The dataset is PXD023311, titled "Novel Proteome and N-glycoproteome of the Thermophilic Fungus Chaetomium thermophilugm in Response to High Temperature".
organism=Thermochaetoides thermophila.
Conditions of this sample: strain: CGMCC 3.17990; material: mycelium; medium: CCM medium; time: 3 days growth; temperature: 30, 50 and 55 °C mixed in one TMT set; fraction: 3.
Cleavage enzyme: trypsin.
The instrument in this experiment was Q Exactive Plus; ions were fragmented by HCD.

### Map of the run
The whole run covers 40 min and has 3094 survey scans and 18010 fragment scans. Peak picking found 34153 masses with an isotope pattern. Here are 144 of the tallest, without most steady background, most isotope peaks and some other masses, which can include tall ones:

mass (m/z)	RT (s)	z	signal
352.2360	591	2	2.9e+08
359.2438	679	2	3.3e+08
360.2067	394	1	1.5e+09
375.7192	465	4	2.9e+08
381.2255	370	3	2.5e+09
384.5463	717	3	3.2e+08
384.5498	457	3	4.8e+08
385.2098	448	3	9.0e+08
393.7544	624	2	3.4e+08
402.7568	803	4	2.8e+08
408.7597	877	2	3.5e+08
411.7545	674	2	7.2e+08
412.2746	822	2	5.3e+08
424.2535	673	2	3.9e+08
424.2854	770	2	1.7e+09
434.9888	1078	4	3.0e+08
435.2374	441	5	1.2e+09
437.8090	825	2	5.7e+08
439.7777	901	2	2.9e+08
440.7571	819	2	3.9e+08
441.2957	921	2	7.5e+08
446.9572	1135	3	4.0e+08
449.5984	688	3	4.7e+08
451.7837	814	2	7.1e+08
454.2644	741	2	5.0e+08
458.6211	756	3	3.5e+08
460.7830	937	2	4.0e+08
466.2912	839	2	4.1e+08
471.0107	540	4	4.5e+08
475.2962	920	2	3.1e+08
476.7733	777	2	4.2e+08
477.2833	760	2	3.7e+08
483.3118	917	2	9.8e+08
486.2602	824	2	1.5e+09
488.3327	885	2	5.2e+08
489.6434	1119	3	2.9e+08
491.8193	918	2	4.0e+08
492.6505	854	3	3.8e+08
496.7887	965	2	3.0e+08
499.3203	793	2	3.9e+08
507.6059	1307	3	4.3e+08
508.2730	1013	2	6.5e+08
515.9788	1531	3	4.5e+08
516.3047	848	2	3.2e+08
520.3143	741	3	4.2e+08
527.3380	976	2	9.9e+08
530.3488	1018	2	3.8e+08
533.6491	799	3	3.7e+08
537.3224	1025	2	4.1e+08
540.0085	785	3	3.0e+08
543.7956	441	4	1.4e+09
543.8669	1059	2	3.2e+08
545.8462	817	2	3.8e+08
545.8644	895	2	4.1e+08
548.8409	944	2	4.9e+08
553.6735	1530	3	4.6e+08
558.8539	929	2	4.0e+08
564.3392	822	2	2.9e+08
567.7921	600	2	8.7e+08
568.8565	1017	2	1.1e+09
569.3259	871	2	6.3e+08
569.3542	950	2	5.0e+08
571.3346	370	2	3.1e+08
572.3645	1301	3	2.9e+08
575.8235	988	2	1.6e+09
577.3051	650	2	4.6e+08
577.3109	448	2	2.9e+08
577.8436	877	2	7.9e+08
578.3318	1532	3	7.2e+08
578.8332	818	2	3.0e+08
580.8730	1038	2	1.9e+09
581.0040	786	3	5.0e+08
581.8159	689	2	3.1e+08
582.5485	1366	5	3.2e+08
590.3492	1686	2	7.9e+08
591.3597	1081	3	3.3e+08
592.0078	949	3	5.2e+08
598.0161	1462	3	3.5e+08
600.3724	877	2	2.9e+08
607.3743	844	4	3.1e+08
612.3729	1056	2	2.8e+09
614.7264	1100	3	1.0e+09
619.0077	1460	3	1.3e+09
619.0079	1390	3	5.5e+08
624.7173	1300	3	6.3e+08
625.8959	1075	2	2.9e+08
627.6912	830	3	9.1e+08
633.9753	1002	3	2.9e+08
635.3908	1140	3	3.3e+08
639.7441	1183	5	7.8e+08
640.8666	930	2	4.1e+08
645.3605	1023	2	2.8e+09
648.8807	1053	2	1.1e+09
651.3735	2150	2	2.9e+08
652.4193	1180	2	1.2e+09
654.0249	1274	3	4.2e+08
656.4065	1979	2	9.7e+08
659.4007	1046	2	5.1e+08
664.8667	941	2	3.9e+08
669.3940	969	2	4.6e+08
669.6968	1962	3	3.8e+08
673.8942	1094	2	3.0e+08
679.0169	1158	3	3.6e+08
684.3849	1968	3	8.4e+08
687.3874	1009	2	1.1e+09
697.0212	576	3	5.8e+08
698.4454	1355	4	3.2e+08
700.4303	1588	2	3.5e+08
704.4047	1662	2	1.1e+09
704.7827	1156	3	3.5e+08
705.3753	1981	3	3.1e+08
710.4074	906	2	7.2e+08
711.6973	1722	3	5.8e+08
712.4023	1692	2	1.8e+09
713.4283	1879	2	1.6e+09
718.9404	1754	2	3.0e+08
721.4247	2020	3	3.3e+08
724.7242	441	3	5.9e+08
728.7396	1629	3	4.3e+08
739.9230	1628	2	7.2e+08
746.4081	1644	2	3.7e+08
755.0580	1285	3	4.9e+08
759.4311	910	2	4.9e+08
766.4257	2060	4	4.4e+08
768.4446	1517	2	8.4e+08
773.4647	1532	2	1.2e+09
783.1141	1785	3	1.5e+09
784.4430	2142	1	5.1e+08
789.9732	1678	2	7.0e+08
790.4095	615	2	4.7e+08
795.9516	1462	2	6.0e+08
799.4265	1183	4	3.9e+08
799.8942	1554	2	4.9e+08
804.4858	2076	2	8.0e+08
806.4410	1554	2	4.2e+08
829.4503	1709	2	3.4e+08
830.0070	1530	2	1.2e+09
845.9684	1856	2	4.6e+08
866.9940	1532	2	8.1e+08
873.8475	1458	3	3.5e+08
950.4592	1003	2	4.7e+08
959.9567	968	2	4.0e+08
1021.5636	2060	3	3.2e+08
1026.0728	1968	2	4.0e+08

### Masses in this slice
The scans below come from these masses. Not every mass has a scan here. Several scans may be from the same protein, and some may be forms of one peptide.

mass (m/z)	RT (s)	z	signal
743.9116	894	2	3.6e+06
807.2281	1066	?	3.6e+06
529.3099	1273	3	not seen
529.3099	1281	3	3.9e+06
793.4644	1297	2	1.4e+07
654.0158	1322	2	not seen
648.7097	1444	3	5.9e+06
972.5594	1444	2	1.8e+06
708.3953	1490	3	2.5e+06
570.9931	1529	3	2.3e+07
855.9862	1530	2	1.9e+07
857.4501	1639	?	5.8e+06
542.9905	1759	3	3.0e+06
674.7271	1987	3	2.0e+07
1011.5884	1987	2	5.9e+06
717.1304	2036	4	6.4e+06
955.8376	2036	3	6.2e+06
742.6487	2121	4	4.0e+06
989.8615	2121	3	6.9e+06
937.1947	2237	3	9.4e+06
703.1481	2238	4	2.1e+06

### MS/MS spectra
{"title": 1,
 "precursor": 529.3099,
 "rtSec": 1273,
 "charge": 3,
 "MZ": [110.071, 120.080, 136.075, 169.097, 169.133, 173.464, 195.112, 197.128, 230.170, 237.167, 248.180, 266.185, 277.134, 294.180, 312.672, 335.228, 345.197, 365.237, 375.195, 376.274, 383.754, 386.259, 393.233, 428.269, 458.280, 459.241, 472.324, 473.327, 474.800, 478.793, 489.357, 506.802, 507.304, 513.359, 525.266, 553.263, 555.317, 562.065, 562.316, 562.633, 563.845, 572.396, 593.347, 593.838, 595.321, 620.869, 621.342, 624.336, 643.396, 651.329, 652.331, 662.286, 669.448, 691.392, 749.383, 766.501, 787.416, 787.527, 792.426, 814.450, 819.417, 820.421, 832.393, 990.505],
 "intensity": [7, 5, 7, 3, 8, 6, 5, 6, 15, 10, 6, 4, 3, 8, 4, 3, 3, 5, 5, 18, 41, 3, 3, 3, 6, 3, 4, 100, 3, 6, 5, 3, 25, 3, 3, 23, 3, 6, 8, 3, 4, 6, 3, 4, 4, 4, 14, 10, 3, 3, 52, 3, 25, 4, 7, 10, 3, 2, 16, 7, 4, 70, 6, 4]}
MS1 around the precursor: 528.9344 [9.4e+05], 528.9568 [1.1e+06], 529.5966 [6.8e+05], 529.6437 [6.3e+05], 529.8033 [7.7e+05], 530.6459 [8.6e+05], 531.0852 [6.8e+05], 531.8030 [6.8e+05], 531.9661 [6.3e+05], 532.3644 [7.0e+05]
Candidate peptides:
#1 (tmt)-YC(cam)VPAPPVPK(tmt): secure
Source protein: Uncharacterized protein (CTHT_0037870, G0S879, Chaetomium thermophilum)
Fragment assignments: 376.274: y1 | 473.327: y2 | 237.167: y2(2+) | 572.396: y3 | 669.448: y4 | 335.228: y4(2+) | 766.501: y5 | 383.754: y5(2+) | 393.233: b1 | 553.263: b2 | 652.331: b3 | 749.383: b4 | 820.421: b5 | 365.237: a1 | 525.266: a2 | 624.336: a3 | 792.426: a5 | 169.097: int(PA) | 169.133: int(VP-CO) | 195.112: int(PP) | 197.128: int(VP) | 294.180: int(PPV) | 136.075: immonium Y | 230.170: tag ion

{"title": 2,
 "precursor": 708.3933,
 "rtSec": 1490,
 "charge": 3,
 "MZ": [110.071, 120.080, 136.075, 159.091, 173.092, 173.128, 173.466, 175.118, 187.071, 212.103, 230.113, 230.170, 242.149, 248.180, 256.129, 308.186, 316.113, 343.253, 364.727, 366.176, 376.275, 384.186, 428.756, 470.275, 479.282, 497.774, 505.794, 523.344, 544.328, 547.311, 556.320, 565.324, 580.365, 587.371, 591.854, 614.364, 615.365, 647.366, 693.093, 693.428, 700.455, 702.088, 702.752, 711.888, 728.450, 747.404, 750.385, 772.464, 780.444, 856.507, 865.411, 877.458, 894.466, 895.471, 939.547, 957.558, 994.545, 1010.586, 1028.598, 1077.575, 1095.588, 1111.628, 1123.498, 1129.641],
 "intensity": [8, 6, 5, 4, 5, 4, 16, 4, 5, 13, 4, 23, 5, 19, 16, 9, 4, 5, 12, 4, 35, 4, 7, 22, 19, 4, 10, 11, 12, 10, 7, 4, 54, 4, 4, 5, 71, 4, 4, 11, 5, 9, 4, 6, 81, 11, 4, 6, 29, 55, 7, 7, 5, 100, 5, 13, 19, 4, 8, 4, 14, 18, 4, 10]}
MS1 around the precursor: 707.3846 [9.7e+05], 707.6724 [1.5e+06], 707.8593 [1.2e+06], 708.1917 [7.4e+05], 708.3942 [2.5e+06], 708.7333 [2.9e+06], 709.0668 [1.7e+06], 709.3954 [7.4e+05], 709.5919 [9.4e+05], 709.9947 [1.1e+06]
Candidate peptides:
#1 (tmt)-INSAIQTATVN(deam)AEGFK(tmt): secure
Source protein: Long-chain fatty acid CoA ligase-like protein (CTHT_0008560, G0S032, Chaetomium thermophilum)
Fragment assignments: 376.275: y1 | 523.344: y2 | 580.365: y3 | 780.444: y5 | 895.471: y6 | 994.545: y7 | 497.774: y7(2+) | 1095.588: y8 | 343.253: b1 | 544.328: b3 | 615.365: b4 | 728.450: b5 | 856.507: b6 | 957.558: b7 | 1028.598: b8 | 1129.641: b9 | 877.458: y6-H2O | 1077.575: y8-H2O | 939.547: b7-H2O | 1010.586: b8-H2O | 1111.628: b9-H2O | 587.371: a4 | 700.455: a5 | 173.092: int(TA) | 187.071: int(N(deam)A) | 212.103: int(QT-H2O) | 230.113: int(QT) | 242.149: int(IQ) | 316.113: int(N(deam)AE) | 120.080: immonium F | 230.170: tag ion

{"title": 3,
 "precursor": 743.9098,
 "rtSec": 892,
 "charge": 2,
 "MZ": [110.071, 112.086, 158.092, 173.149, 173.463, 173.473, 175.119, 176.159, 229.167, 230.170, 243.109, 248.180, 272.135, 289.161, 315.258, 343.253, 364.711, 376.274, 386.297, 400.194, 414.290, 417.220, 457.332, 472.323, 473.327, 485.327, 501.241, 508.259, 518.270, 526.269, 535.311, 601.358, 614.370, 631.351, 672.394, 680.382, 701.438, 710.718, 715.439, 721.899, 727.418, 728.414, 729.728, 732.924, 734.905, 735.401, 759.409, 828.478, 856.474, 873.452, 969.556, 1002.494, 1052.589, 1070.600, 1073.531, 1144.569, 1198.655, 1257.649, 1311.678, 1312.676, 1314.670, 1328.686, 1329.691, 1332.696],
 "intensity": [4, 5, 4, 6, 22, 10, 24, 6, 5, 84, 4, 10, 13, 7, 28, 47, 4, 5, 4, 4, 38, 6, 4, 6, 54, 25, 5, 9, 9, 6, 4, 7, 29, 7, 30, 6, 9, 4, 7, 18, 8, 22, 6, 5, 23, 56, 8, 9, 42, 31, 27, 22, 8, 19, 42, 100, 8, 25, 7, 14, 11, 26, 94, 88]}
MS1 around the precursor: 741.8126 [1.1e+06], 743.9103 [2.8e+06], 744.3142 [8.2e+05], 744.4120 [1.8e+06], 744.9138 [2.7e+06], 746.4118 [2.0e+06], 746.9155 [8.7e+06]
Candidate peptides:
#1 (tmt)-LAAENQLTQNR: secure
Source protein: PAP-associated domain-containing protein (CTHT_0032240, G0S550, Chaetomium thermophilum)
Fragment assignments: 175.119: y1 | 289.161: y2 | 417.220: y3 | 518.270: y4 | 631.351: y5 | 759.409: y6 | 873.452: y7 | 1002.494: y8 | 1073.531: y9 | 1144.569: y10 | 343.253: b1 | 414.290: b2 | 485.327: b3 | 614.370: b4 | 728.414: b5 | 856.474: b6 | 969.556: b7 | 1070.600: b8 | 1198.655: b9 | 158.092: y1-NH3 | 272.135: y2-NH3 | 400.194: y3-NH3 | 501.241: y4-NH3 | 1052.589: b8-H2O | 315.258: a1 | 386.297: a2 | 457.332: a3 | 828.478: a6 | 734.905: p-H2O(2+) | 735.401: p-NH3(2+) | 243.109: int(NQ) | 112.086: immonium R-NH3 | 230.170: tag ion

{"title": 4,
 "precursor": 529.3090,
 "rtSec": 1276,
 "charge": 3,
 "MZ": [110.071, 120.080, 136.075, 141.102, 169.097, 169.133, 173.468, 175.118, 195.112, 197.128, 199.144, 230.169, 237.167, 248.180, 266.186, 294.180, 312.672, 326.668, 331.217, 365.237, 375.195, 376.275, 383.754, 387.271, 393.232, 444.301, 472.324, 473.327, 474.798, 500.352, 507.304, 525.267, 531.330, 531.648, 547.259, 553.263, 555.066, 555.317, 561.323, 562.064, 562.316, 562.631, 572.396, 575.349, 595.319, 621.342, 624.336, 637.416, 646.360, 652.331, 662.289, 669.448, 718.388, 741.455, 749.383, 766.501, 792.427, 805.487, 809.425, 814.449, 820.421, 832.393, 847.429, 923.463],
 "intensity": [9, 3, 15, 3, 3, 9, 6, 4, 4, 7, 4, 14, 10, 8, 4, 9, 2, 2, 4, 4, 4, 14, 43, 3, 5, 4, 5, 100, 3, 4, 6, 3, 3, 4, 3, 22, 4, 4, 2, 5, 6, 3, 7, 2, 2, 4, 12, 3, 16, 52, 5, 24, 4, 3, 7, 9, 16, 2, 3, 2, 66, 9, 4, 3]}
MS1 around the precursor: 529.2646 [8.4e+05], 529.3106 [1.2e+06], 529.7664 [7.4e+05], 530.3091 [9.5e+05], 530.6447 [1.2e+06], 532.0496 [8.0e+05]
Same precursor as scan 1 and at about the same time. Shared peaks include scan 1's b5, y1, y2, y2(2+), y3, y4, y5 and y5(2+).
Candidate peptides:
#1 (tmt)-YC(cam)VPAPPVPK(tmt): secure
Source protein: Uncharacterized protein (CTHT_0037870, G0S879, Chaetomium thermophilum)
Fragment assignments: 376.275: y1 | 473.327: y2 | 237.167: y2(2+) | 572.396: y3 | 669.448: y4 | 766.501: y5 | 383.754: y5(2+) | 393.232: b1 | 553.263: b2 | 652.331: b3 | 749.383: b4 | 820.421: b5 | 365.237: a1 | 525.267: a2 | 624.336: a3 | 792.427: a5 | 141.102: int(PA-CO) | 169.097: int(PA) | 169.133: int(VP-CO) | 195.112: int(PP) | 197.128: int(VP) | 294.180: int(PPV) | 136.075: immonium Y | 230.169: tag ion

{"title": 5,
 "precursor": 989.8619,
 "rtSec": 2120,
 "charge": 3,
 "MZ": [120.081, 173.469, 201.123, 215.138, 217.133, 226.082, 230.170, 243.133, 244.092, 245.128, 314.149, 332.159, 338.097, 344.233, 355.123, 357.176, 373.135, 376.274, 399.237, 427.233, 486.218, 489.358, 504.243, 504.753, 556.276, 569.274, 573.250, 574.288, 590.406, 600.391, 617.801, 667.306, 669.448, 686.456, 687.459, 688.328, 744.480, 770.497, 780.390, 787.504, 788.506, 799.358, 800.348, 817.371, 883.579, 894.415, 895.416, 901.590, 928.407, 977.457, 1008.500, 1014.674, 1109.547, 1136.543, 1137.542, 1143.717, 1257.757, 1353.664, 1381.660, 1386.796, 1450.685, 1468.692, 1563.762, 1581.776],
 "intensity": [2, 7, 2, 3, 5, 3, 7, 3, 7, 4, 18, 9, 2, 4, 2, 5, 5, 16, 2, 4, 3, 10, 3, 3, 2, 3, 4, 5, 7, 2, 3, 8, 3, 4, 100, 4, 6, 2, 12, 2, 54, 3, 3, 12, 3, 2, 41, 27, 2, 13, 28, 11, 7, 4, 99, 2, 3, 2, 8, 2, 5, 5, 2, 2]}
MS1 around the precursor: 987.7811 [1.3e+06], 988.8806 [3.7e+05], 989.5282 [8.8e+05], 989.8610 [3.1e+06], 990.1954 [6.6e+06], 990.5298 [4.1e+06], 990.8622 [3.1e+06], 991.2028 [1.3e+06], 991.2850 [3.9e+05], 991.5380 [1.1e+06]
Candidate peptides:
#1 (tmt)-NC(cam)YLDIEPFSIENELLTPTLK(tmt): secure
Source protein: Long-chain fatty acid CoA ligase-like protein (CTHT_0008560, G0S032, Chaetomium thermophilum)
Fragment assignments: 376.274: y1 | 489.358: y2 | 590.406: y3 | 687.459: y4 | 344.233: y4(2+) | 788.506: y5 | 901.590: y6 | 1014.674: y7 | 1143.717: y8 | 1257.757: y9 | 1386.796: y10 | 504.243: b2 | 667.306: b3 | 780.390: b4 | 895.416: b5 | 1008.500: b6 | 1137.542: b7 | 1381.660: b9 | 1468.692: b10 | 1581.776: b11 | 669.448: y4-H2O | 770.497: y5-H2O | 883.579: y6-H2O | 1450.685: b10-H2O | 1563.762: b11-H2O | 1109.547: a7 | 1353.664: a9 | 201.123: int(SI) | 215.138: int(LT) | 217.133: int(PF-CO) | 226.082: int(EN-H2O) | 243.133: int(IE) | 244.092: int(EN) | 245.128: int(PF) | 314.149: int(PFS-H2O) | 332.159: int(PFS) | 355.123: int(ENE-H2O) | 357.176: int(IEN) | 373.135: int(ENE) | 486.218: int(IENE) | 574.288: int(PFSIE) | 688.328: int(PFSIEN) | 120.081: immonium F | 230.170: tag ion

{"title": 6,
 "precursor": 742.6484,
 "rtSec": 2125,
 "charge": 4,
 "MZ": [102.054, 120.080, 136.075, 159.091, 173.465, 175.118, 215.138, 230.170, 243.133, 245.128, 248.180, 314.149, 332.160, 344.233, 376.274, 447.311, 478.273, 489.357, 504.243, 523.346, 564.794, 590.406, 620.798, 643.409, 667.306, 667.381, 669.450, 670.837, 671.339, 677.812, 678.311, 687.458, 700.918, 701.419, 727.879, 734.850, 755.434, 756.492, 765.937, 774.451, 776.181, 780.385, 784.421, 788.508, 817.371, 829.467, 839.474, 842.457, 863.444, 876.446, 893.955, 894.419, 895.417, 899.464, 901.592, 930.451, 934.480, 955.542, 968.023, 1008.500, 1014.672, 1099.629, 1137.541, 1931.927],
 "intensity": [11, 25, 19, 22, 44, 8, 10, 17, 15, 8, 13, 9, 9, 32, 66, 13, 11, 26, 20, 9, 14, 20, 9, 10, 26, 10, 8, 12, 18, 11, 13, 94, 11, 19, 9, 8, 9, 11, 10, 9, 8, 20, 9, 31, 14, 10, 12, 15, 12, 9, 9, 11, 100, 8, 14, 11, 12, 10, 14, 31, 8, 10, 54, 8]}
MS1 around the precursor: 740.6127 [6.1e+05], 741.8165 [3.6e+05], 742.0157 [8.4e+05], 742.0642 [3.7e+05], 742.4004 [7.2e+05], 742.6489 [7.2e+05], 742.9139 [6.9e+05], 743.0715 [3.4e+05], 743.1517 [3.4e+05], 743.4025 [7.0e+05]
Same neutral mass as scan 5, at another charge and at about the same time. The peaks in common include that scan's y1, y2, y3, y4, y4(2+), y5, y6 and y7.
Candidate peptides:
#1 (tmt)-NC(cam)YLDIEPFSIENELLTPTLK(tmt): secure
Source protein: Long-chain fatty acid CoA ligase-like protein (CTHT_0008560, G0S032, Chaetomium thermophilum)
Fragment assignments: 376.274: y1 | 489.357: y2 | 590.406: y3 | 687.458: y4 | 344.233: y4(2+) | 788.508: y5 | 901.592: y6 | 1014.672: y7 | 504.243: b2 | 667.306: b3 | 780.385: b4 | 895.417: b5 | 1008.500: b6 | 1137.541: b7 | 669.450: y4-H2O | 215.138: int(LT) | 243.133: int(IE) | 245.128: int(PF) | 314.149: int(PFS-H2O) | 332.160: int(PFS) | 102.054: immonium E | 120.080: immonium F | 136.075: immonium Y | 230.170: tag ion

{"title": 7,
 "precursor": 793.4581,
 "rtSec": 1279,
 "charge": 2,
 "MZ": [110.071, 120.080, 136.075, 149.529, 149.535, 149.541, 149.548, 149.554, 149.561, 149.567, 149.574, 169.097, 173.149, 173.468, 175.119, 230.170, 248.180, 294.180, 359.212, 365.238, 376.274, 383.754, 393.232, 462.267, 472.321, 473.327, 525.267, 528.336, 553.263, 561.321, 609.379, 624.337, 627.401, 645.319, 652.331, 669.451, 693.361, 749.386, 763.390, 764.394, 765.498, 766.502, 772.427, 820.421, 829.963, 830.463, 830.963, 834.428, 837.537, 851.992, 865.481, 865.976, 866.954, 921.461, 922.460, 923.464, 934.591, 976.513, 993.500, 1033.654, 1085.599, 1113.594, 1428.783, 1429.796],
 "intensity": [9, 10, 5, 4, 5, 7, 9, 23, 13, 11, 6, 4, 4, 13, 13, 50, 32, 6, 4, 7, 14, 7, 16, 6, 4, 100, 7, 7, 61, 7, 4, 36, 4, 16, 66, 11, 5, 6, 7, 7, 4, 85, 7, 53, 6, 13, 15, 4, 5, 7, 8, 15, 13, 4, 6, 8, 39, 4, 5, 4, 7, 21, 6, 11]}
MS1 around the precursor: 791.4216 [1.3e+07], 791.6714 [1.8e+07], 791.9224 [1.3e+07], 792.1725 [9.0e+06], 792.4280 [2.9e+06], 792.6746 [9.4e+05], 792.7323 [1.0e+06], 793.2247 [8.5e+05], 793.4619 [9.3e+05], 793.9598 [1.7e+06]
The same neutral mass as scan 4, in a different charge state and at about the same time. Shared peaks include that scan's b3, b4, b5, y1, y2, y4, y5 and y5(2+).
Candidate peptides:
#1 (tmt)-YC(cam)VPAPPVPK(tmt): secure
Source protein: Uncharacterized protein (CTHT_0037870, G0S879, Chaetomium thermophilum)
Fragment assignments: 376.274: y1 | 473.327: y2 | 669.451: y4 | 766.502: y5 | 383.754: y5(2+) | 837.537: y6 | 934.591: y7 | 1033.654: y8 | 393.232: b1 | 553.263: b2 | 652.331: b3 | 749.386: b4 | 820.421: b5 | 1113.594: b8 | 365.238: a1 | 525.267: a2 | 624.337: a3 | 1085.599: a8 | 169.097: int(PA) | 294.180: int(PPV) | 462.267: int(PAPPV) | 136.075: immonium Y | 230.170: tag ion

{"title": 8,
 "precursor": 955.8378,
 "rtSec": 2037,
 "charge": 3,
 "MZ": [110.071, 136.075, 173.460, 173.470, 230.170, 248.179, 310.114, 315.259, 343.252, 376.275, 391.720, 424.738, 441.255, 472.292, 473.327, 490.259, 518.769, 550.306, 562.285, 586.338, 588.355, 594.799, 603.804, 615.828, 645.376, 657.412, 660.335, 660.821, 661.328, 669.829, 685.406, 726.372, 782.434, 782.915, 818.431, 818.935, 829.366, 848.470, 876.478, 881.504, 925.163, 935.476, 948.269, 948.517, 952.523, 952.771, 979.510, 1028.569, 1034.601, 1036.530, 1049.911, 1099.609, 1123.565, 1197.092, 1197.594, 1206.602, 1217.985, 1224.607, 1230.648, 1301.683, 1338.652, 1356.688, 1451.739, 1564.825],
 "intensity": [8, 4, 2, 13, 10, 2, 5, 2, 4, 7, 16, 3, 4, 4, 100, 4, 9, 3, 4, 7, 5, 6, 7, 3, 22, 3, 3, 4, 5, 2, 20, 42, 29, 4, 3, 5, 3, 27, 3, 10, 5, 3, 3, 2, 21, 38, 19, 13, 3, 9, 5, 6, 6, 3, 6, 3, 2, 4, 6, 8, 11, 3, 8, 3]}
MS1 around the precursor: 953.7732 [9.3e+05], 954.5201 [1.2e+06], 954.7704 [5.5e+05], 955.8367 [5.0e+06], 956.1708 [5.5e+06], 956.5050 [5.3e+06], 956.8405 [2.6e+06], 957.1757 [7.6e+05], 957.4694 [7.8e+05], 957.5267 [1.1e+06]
Candidate peptides:
#1 (tmt)-IENVYMGSTNLIAMAFVHGDPK(tmt): secure
Source protein: Long-chain fatty acid CoA ligase-like protein (CTHT_0008560, G0S032, Chaetomium thermophilum)
Fragment assignments: 376.275: y1 | 473.327: y2 | 588.355: y3 | 645.376: y4 | 782.434: y5 | 391.720: y5(2+) | 881.504: y6 | 441.255: y6(2+) | 1028.569: y7 | 1099.609: y8 | 550.306: y8(2+) | 1230.648: y9 | 615.828: y9(2+) | 1301.683: y10 | 343.252: b1 | 472.292: b2 | 586.338: b3 | 685.406: b4 | 848.470: b5 | 979.510: b6 | 1036.530: b7 | 1123.565: b8 | 1224.607: b9 | 1338.652: b10 | 1451.739: b11 | 1564.825: b12 | 1197.092: b20(2+) | 1206.602: b9-H2O | 315.259: a1 | 657.412: a4 | 310.114: int(HGD) | 110.071: immonium H | 136.075: immonium Y | 230.170: tag ion | 1197.594: b20(2+) 13C

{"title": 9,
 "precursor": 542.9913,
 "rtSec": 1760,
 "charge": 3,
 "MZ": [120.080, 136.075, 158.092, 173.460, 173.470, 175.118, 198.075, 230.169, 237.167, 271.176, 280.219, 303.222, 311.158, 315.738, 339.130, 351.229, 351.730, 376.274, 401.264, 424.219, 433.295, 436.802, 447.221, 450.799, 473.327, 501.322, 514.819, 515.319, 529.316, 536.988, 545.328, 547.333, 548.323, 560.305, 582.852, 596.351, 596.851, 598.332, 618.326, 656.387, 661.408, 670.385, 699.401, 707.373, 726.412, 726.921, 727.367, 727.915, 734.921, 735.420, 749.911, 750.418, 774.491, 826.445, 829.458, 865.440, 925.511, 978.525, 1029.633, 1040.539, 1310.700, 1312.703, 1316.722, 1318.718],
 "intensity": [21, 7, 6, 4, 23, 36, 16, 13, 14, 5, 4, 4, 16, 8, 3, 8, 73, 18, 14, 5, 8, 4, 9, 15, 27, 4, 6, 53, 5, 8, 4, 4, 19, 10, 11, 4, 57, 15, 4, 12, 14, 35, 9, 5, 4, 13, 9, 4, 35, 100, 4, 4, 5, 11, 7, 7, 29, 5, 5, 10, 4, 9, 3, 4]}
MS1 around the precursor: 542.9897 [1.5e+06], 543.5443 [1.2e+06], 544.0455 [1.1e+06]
Candidate peptides:
#1 (tmt)-K(tmt)DVVEYFLR: secure
Source protein: Ankyrin-repeat containing protein (CTHT_0027760, G0S782, Chaetomium thermophilum)
Fragment assignments: 175.118: y1 | 598.332: y4 | 826.445: y6 | 925.511: y7 | 1040.539: y8 | 351.730: b2(2+) | 401.264: b3(2+) | 450.799: b4(2+) | 1029.633: b5 | 515.319: b5(2+) | 596.851: b6(2+) | 670.385: b7(2+) | 726.921: b8(2+) | 158.092: y1-NH3 | 271.176: y2-NH3 | 536.988: p-H2O(3+) | 424.219: int(YFL) | 120.080: immonium F | 136.075: immonium Y | 230.169: tag ion

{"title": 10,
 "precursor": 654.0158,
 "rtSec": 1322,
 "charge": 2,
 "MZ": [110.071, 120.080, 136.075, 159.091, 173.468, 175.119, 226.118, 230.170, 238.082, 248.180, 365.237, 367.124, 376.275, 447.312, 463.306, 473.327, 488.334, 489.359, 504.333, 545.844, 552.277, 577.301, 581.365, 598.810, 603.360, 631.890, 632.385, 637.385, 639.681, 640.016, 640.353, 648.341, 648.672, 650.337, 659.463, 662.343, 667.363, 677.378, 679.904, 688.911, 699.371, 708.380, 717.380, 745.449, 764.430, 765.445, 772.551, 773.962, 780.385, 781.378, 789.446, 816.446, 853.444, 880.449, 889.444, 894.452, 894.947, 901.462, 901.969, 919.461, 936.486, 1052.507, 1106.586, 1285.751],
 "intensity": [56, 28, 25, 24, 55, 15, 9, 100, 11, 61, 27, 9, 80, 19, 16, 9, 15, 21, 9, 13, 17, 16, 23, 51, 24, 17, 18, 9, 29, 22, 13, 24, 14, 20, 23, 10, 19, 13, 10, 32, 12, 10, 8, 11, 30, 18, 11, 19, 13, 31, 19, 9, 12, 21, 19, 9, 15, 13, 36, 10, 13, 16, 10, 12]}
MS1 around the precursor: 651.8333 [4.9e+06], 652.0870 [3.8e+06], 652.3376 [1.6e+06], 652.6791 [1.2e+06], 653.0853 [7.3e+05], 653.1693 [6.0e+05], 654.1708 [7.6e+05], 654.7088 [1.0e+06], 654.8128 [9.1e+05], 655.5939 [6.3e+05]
Candidate peptides: none found

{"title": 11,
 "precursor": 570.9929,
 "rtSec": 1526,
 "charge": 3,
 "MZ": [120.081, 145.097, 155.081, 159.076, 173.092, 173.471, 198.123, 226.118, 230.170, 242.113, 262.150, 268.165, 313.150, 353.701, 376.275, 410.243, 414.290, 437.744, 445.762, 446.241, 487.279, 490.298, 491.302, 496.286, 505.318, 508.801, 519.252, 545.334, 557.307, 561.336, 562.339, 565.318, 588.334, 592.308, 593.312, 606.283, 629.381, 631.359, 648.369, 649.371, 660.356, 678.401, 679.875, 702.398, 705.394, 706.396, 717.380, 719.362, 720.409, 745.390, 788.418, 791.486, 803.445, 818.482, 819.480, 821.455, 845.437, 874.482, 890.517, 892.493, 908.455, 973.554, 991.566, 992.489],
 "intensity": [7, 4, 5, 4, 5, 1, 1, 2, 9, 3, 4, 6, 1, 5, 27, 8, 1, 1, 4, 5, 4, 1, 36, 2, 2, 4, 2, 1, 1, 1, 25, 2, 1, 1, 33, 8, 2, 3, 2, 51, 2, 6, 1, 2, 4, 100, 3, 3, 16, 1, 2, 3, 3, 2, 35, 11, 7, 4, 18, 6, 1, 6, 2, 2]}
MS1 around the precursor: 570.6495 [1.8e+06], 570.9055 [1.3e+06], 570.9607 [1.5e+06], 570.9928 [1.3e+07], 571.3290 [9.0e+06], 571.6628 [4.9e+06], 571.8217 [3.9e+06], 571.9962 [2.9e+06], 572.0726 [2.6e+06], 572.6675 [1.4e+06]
Candidate peptides:
#1 (tmt)-SEFLIATASADK(tmt): secure
Source protein: Histone-binding protein RBBP4-like N-terminal domain-containing protein (CTHT_0028490, G0S7Q9, Chaetomium thermophilum)
Fragment assignments: 376.275: y1 | 491.302: y2 | 562.339: y3 | 649.371: y4 | 720.409: y5 | 821.455: y6 | 892.493: y7 | 446.241: b2 | 593.312: b3 | 706.396: b4 | 819.480: b5 | 890.517: b6 | 991.566: b7 | 631.359: y4-H2O | 702.398: y5-H2O | 803.445: y6-H2O | 874.482: y7-H2O | 437.744: y7-H2O(2+) | 973.554: b7-H2O | 678.401: a4 | 791.486: a5 | 565.318: p-NH3(3+) | 145.097: int(AT-CO) | 155.081: int(AT-H2O) | 159.076: int(AS) | 173.092: int(AT) | 120.081: immonium F | 230.170: tag ion

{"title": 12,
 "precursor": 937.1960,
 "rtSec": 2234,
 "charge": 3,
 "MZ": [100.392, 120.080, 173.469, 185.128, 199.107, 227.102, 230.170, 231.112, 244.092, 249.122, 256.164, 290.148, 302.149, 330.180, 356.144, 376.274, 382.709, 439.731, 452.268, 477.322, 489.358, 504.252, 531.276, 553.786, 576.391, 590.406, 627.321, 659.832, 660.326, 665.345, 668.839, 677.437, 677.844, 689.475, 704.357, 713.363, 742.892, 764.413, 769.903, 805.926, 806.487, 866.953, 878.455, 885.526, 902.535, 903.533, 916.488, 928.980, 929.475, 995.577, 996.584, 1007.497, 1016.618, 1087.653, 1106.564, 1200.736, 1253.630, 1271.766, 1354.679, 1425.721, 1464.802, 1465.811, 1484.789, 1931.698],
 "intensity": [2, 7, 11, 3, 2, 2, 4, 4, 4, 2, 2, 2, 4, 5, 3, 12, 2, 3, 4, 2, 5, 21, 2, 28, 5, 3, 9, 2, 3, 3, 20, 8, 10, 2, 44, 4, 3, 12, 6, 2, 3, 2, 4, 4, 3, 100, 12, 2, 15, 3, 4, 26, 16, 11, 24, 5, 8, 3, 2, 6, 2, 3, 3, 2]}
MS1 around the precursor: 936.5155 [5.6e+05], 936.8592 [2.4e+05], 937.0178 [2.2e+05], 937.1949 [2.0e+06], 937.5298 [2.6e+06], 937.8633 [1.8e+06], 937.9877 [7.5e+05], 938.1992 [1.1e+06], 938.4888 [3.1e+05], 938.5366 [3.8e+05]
Candidate peptides:
#1 (tmt)-TGYNVNEVFTAIALAIPETSLK(tmt): secure
Source protein: Vacuolar protein sorting-associated protein 21-like protein (CTHT_0070620, G0SHN0, Chaetomium thermophilum)
Fragment assignments: 376.274: y1 | 489.358: y2 | 576.391: y3 | 677.437: y4 | 806.487: y5 | 903.533: y6 | 452.268: y6(2+) | 1016.618: y7 | 1087.653: y8 | 1200.736: y9 | 1271.766: y10 | 665.345: b4 | 764.413: b5 | 878.455: b6 | 1007.497: b7 | 1106.564: b8 | 1253.630: b9 | 1354.679: b10 | 1425.721: b11 | 885.526: y6-H2O | 185.128: int(AI) | 199.107: int(PE-CO) | 227.102: int(PE) | 231.112: int(FT-H2O) | 244.092: int(NE) | 249.122: int(FT) | 256.164: int(AIA) | 120.080: immonium F | 230.170: tag ion

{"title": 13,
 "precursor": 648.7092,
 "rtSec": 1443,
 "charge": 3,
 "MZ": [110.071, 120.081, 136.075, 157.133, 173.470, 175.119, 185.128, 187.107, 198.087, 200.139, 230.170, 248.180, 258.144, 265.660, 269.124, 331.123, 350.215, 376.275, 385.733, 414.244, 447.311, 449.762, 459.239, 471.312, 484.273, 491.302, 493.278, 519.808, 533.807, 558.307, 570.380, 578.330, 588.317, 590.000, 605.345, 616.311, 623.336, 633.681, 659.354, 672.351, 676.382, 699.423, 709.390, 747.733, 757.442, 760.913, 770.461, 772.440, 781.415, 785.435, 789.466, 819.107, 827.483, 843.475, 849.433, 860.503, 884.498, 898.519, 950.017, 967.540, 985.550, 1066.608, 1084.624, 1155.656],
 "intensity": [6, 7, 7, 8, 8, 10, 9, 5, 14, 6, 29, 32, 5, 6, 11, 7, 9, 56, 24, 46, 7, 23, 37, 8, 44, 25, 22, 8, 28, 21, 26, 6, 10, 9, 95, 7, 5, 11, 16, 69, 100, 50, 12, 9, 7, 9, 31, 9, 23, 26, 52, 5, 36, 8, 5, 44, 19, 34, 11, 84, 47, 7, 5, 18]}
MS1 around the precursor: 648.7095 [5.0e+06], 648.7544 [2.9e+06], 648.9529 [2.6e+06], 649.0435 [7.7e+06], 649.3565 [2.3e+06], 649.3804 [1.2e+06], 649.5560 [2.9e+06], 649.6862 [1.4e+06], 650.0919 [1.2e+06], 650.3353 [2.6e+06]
Candidate peptides:
#1 (tmt)-QLVEAGASVALANDK(tmt): secure
Source protein: Ankyrin-repeat containing protein (CTHT_0027760, G0S782, Chaetomium thermophilum)
Fragment assignments: 376.275: y1 | 491.302: y2 | 605.345: y3 | 676.382: y4 | 789.466: y5 | 860.503: y6 | 471.312: b2 | 570.380: b3 | 699.423: b4 | 770.461: b5 | 827.483: b6 | 898.519: b7 | 985.550: b8 | 1084.624: b9 | 1155.656: b10 | 588.317: y3-NH3 | 659.354: y4-NH3 | 772.440: y5-NH3 | 843.475: y6-NH3 | 785.435: y14-NH3(2+) | 967.540: b8-H2O | 1066.608: b9-H2O | 157.133: int(AL-CO) | 185.128: int(AL) | 187.107: int(SV) | 258.144: int(ASV) | 230.170: tag ion

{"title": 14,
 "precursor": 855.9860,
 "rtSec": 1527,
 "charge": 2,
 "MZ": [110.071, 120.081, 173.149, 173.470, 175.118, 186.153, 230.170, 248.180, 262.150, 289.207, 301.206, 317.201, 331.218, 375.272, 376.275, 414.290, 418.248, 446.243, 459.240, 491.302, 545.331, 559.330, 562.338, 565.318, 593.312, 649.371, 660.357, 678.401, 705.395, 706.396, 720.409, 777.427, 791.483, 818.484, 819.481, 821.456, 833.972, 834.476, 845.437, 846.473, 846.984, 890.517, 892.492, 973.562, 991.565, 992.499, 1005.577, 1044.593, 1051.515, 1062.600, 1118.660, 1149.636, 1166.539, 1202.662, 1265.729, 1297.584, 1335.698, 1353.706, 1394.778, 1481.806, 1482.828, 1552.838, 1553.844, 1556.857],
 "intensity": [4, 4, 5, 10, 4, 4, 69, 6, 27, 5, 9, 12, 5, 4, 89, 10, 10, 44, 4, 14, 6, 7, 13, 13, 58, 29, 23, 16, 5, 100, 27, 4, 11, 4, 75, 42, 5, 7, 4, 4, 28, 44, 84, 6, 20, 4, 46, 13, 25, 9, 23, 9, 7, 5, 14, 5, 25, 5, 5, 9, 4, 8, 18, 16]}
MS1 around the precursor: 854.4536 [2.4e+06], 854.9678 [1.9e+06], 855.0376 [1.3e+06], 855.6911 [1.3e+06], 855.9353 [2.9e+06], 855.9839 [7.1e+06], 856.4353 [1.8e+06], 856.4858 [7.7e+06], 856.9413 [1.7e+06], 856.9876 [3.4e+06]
The same neutral mass as scan 11, in a different charge state and at about the same time. The peaks in common include that scan's b7, y1, y2, y3, y4, y5, y6 and y7.
Candidate peptides:
#1 (tmt)-SEFLIATASADK(tmt): secure
Source protein: Histone-binding protein RBBP4-like N-terminal domain-containing protein (CTHT_0028490, G0S7Q9, Chaetomium thermophilum)
Fragment assignments: 376.275: y1 | 491.302: y2 | 562.338: y3 | 649.371: y4 | 720.409: y5 | 821.456: y6 | 892.492: y7 | 1005.577: y8 | 1118.660: y9 | 1265.729: y10 | 1394.778: y11 | 317.201: b1 | 446.243: b2 | 593.312: b3 | 706.396: b4 | 819.481: b5 | 890.517: b6 | 991.565: b7 | 1062.600: b8 | 1149.636: b9 | 1335.698: b11 | 973.562: b7-H2O | 1044.593: b8-H2O | 1202.662: b10-H2O | 289.207: a1 | 418.248: a2 | 565.318: a3 | 678.401: a4 | 791.483: a5 | 846.984: p-H2O(2+) | 120.081: immonium F | 230.170: tag ion

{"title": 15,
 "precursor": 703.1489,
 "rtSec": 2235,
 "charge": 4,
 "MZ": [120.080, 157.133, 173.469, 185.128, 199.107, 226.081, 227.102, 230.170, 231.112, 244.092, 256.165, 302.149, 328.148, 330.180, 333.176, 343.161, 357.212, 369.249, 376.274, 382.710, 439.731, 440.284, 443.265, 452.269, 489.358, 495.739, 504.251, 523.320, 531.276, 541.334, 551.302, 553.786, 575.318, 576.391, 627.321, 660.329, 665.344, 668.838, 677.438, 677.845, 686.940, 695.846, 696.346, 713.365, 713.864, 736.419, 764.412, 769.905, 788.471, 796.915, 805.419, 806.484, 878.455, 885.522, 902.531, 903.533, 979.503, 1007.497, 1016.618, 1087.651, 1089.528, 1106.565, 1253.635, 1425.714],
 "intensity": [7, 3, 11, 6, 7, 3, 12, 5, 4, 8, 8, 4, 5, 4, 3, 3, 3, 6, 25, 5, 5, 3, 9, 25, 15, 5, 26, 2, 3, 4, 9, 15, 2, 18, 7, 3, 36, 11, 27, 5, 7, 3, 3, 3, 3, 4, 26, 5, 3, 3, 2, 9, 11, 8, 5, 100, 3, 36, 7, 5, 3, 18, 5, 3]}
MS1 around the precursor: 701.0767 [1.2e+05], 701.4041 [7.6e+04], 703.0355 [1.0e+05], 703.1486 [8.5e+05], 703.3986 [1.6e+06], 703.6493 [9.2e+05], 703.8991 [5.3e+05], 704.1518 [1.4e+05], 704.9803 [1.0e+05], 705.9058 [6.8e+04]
Same neutral mass as scan 12, in a different charge state and at about the same time. Recurring here: that scan's y2, y3, y4, y5, y6, y6(2+), y7 and y8.
Candidate peptides:
#1 (tmt)-TGYNVNEVFTAIALAIPETSLK(tmt): secure
Source protein: Vacuolar protein sorting-associated protein 21-like protein (CTHT_0070620, G0SHN0, Chaetomium thermophilum)
Fragment assignments: 376.274: y1 | 489.358: y2 | 576.391: y3 | 677.438: y4 | 806.484: y5 | 903.533: y6 | 452.269: y6(2+) | 1016.618: y7 | 1087.651: y8 | 551.302: b3 | 665.344: b4 | 764.412: b5 | 878.455: b6 | 1007.497: b7 | 1106.565: b8 | 1253.635: b9 | 1425.714: b11 | 788.471: y5-H2O | 885.522: y6-H2O | 443.265: y6-H2O(2+) | 736.419: a5 | 979.503: a7 | 157.133: int(AI-CO) | 185.128: int(AI) | 199.107: int(PE-CO) | 226.081: int(NE-H2O) | 227.102: int(PE) | 244.092: int(NE) | 256.165: int(AIA) | 328.148: int(PET) | 343.161: int(VNE) | 357.212: int(TAIA) | 369.249: int(AIAL) | 120.080: immonium F | 230.170: tag ion

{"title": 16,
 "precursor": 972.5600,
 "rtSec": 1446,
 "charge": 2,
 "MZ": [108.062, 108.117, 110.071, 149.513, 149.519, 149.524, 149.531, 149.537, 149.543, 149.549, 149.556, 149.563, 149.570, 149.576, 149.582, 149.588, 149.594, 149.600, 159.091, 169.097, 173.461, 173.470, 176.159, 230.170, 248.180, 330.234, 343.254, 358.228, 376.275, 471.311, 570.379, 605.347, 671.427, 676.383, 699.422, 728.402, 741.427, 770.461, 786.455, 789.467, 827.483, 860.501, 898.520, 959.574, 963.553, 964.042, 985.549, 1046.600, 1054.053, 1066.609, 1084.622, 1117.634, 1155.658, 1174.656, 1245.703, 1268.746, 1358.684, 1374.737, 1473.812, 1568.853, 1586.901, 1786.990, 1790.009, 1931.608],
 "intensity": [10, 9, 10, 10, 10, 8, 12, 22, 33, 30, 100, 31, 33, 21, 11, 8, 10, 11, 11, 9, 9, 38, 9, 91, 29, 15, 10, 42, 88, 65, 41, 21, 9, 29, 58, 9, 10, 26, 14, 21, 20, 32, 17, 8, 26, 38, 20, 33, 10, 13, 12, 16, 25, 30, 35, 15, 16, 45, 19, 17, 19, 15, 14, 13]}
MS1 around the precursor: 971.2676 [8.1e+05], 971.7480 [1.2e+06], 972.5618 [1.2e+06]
The same neutral mass as scan 13, at another charge and at about the same time. Recurring here: that scan's b8, b9, b10, y1, y3, y4, y5 and y6.
Candidate peptides:
#1 (tmt)-QLVEAGASVALANDK(tmt): secure
Source protein: Ankyrin-repeat containing protein (CTHT_0027760, G0S782, Chaetomium thermophilum)
Fragment assignments: 376.275: y1 | 605.347: y3 | 676.383: y4 | 789.467: y5 | 860.501: y6 | 959.574: y7 | 1046.600: y8 | 1117.634: y9 | 1174.656: y10 | 1245.703: y11 | 1374.737: y12 | 1473.812: y13 | 1586.901: y14 | 358.228: b1 | 471.311: b2 | 570.379: b3 | 699.422: b4 | 770.461: b5 | 827.483: b6 | 898.520: b7 | 985.549: b8 | 1084.622: b9 | 1155.658: b10 | 1268.746: b11 | 1568.853: b14 | 728.402: y13-H2O(2+) | 1066.609: b9-H2O | 330.234: a1 | 671.427: a4 | 963.553: p-H2O(2+) | 964.042: p-NH3(2+) | 230.170: tag ion

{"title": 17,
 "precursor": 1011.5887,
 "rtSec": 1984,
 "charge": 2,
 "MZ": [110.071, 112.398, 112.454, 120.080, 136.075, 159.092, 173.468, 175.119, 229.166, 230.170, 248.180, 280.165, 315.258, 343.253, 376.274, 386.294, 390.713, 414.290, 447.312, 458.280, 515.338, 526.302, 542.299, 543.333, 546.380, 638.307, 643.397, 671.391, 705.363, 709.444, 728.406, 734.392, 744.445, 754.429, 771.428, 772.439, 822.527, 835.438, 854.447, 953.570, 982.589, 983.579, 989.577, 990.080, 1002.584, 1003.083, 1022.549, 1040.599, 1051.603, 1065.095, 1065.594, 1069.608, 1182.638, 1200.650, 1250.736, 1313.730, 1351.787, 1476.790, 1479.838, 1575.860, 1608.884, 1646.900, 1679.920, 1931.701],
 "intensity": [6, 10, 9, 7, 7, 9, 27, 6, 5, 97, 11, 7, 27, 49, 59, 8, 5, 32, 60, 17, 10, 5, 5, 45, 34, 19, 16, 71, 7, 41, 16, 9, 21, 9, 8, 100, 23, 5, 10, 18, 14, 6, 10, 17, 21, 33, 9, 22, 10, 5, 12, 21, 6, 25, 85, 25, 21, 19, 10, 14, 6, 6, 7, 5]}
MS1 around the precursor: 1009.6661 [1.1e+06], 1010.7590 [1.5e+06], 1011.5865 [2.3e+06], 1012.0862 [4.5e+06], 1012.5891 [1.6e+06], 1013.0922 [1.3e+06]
Candidate peptides:
#1 (tmt)-LAEQTPLSMLYVAK(tmt): secure
Source protein: aldehyde dehydrogenase (NAD(+)) (CTHT_0024230, G0S5B6, Chaetomium thermophilum)
Fragment assignments: 376.274: y1 | 447.312: y2 | 546.380: y3 | 709.444: y4 | 822.527: y5 | 953.570: y6 | 1040.599: y7 | 1250.736: y9 | 1351.787: y10 | 1479.838: y11 | 1608.884: y12 | 1679.920: y13 | 343.253: b1 | 414.290: b2 | 543.333: b3 | 671.391: b4 | 772.439: b5 | 1069.608: b8 | 1200.650: b9 | 1313.730: b10 | 1476.790: b11 | 1575.860: b12 | 1646.900: b13 | 754.429: b5-H2O | 1051.603: b8-H2O | 1182.638: b9-H2O | 315.258: a1 | 386.294: a2 | 515.338: a3 | 643.397: a4 | 744.445: a5 | 1002.584: p-H2O(2+) | 1003.083: p-NH3(2+) | 542.299: int(PLSML) | 705.363: int(PLSMLY) | 136.075: immonium Y | 230.170: tag ion

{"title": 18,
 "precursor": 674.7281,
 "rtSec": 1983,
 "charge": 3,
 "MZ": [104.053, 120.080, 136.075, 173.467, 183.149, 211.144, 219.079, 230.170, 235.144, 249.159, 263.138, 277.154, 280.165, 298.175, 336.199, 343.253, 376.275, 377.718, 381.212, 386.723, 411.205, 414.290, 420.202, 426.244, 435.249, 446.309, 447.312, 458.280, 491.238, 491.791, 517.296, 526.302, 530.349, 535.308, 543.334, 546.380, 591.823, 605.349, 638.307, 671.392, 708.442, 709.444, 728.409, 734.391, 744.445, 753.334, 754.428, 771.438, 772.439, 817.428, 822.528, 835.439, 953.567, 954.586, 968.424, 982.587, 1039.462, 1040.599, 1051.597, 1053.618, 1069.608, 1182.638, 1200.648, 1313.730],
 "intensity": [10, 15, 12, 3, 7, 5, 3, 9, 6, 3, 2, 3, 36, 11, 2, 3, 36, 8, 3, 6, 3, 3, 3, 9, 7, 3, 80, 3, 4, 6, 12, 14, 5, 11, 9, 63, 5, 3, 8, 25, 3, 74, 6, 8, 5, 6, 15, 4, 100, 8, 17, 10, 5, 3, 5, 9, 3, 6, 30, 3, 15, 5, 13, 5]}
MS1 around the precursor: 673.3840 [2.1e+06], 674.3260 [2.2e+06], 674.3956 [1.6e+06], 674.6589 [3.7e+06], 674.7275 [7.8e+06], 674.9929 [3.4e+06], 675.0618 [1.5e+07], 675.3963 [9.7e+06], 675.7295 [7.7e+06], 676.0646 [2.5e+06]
The same neutral mass as scan 17, in a different charge state and at about the same time. The peaks in common include that scan's b10, y1, y2, y3, y4, y5, y6 and y7.
Candidate peptides:
#1 (tmt)-LAEQTPLSMLYVAK(tmt): secure
Source protein: aldehyde dehydrogenase (NAD(+)) (CTHT_0024230, G0S5B6, Chaetomium thermophilum)
Fragment assignments: 376.275: y1 | 447.312: y2 | 546.380: y3 | 709.444: y4 | 822.528: y5 | 953.567: y6 | 1040.599: y7 | 343.253: b1 | 414.290: b2 | 543.334: b3 | 671.392: b4 | 772.439: b5 | 1069.608: b8 | 1200.648: b9 | 1313.730: b10 | 754.428: b5-H2O | 1051.597: b8-H2O | 1182.638: b9-H2O | 744.445: a5 | 183.149: int(PL-CO) | 211.144: int(PL) | 219.079: int(SM) | 235.144: int(YV-CO) | 249.159: int(LY-CO) | 263.138: int(YV) | 277.154: int(LY) | 280.165: int(PLS-H2O) | 298.175: int(PLS) | 104.053: immonium M | 136.075: immonium Y | 230.170: tag ion
Another precursor seems to contribute: (tmt)-LDFETFASQDFAMGGR (3+, m/z 674.33): 420.202: y4 | 458.280: b2 | 491.238: y5 | 605.349: b3 | 638.307: y6 | 734.391: b4 | 753.334: y7 | 835.439: b5 | 968.424: y9 | 1039.462: y10

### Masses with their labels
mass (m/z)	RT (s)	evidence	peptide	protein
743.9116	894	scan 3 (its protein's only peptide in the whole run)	(tmt)-LAAENQLTQNR	PAP-associated domain-containing protein (G0S550) (rests on one peptide)
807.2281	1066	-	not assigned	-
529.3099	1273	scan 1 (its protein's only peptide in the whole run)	(tmt)-YC(cam)VPAPPVPK(tmt)	Uncharacterized protein (G0S879) (rests on one peptide)
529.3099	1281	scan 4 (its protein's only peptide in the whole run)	(tmt)-YC(cam)VPAPPVPK(tmt)	Uncharacterized protein (G0S879) (rests on one peptide)
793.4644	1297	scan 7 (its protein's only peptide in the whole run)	(tmt)-YC(cam)VPAPPVPK(tmt)	Uncharacterized protein (G0S879) (rests on one peptide)
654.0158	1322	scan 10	not assigned	-
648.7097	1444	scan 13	(tmt)-QLVEAGASVALANDK(tmt)	Ankyrin-repeat containing protein (G0S782)
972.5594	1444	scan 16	(tmt)-QLVEAGASVALANDK(tmt)	Ankyrin-repeat containing protein (G0S782)
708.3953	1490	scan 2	(tmt)-INSAIQTATVN(deam)AEGFK(tmt)	Long-chain fatty acid CoA ligase-like protein (G0S032)
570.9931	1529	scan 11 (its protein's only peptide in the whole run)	(tmt)-SEFLIATASADK(tmt)	Histone-binding protein RBBP4-like N-terminal domain-containing protein (G0S7Q9) (rests on one peptide)
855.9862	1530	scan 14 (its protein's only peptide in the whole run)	(tmt)-SEFLIATASADK(tmt)	Histone-binding protein RBBP4-like N-terminal domain-containing protein (G0S7Q9) (rests on one peptide)
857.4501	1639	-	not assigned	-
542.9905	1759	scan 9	(tmt)-K(tmt)DVVEYFLR	Ankyrin-repeat containing protein (G0S782)
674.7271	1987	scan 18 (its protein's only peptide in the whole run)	(tmt)-LAEQTPLSMLYVAK(tmt)	aldehyde dehydrogenase (NAD(+)) (G0S5B6) (rests on one peptide)
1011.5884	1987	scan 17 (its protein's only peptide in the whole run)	(tmt)-LAEQTPLSMLYVAK(tmt)	aldehyde dehydrogenase (NAD(+)) (G0S5B6) (rests on one peptide)
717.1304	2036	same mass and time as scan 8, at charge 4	(tmt)-IENVYMGSTNLIAMAFVHGDPK(tmt)	Long-chain fatty acid CoA ligase-like protein (G0S032)
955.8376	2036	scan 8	(tmt)-IENVYMGSTNLIAMAFVHGDPK(tmt)	Long-chain fatty acid CoA ligase-like protein (G0S032)
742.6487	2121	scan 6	(tmt)-NC(cam)YLDIEPFSIENELLTPTLK(tmt)	Long-chain fatty acid CoA ligase-like protein (G0S032)
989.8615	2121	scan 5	(tmt)-NC(cam)YLDIEPFSIENELLTPTLK(tmt)	Long-chain fatty acid CoA ligase-like protein (G0S032)
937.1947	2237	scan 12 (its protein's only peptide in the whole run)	(tmt)-TGYNVNEVFTAIALAIPETSLK(tmt)	Vacuolar protein sorting-associated protein 21-like protein (G0SHN0) (rests on one peptide)
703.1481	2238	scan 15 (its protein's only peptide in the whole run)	(tmt)-TGYNVNEVFTAIALAIPETSLK(tmt)	Vacuolar protein sorting-associated protein 21-like protein (G0SHN0) (rests on one peptide)

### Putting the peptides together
- Scans 2, 5, 6 and 8: 3 peptides of Long-chain fatty acid CoA ligase-like protein (CTHT_0008560, G0S032, Chaetomium thermophilum). These scans cover residues 356-371, 565-586 and 655-675 of its 706 residues.
- Scans 9, 13 and 16: 2 peptides of Ankyrin-repeat containing protein (CTHT_0027760, G0S782, Chaetomium thermophilum). These scans cover residues 112-126 and 140-148 of its 205 residues.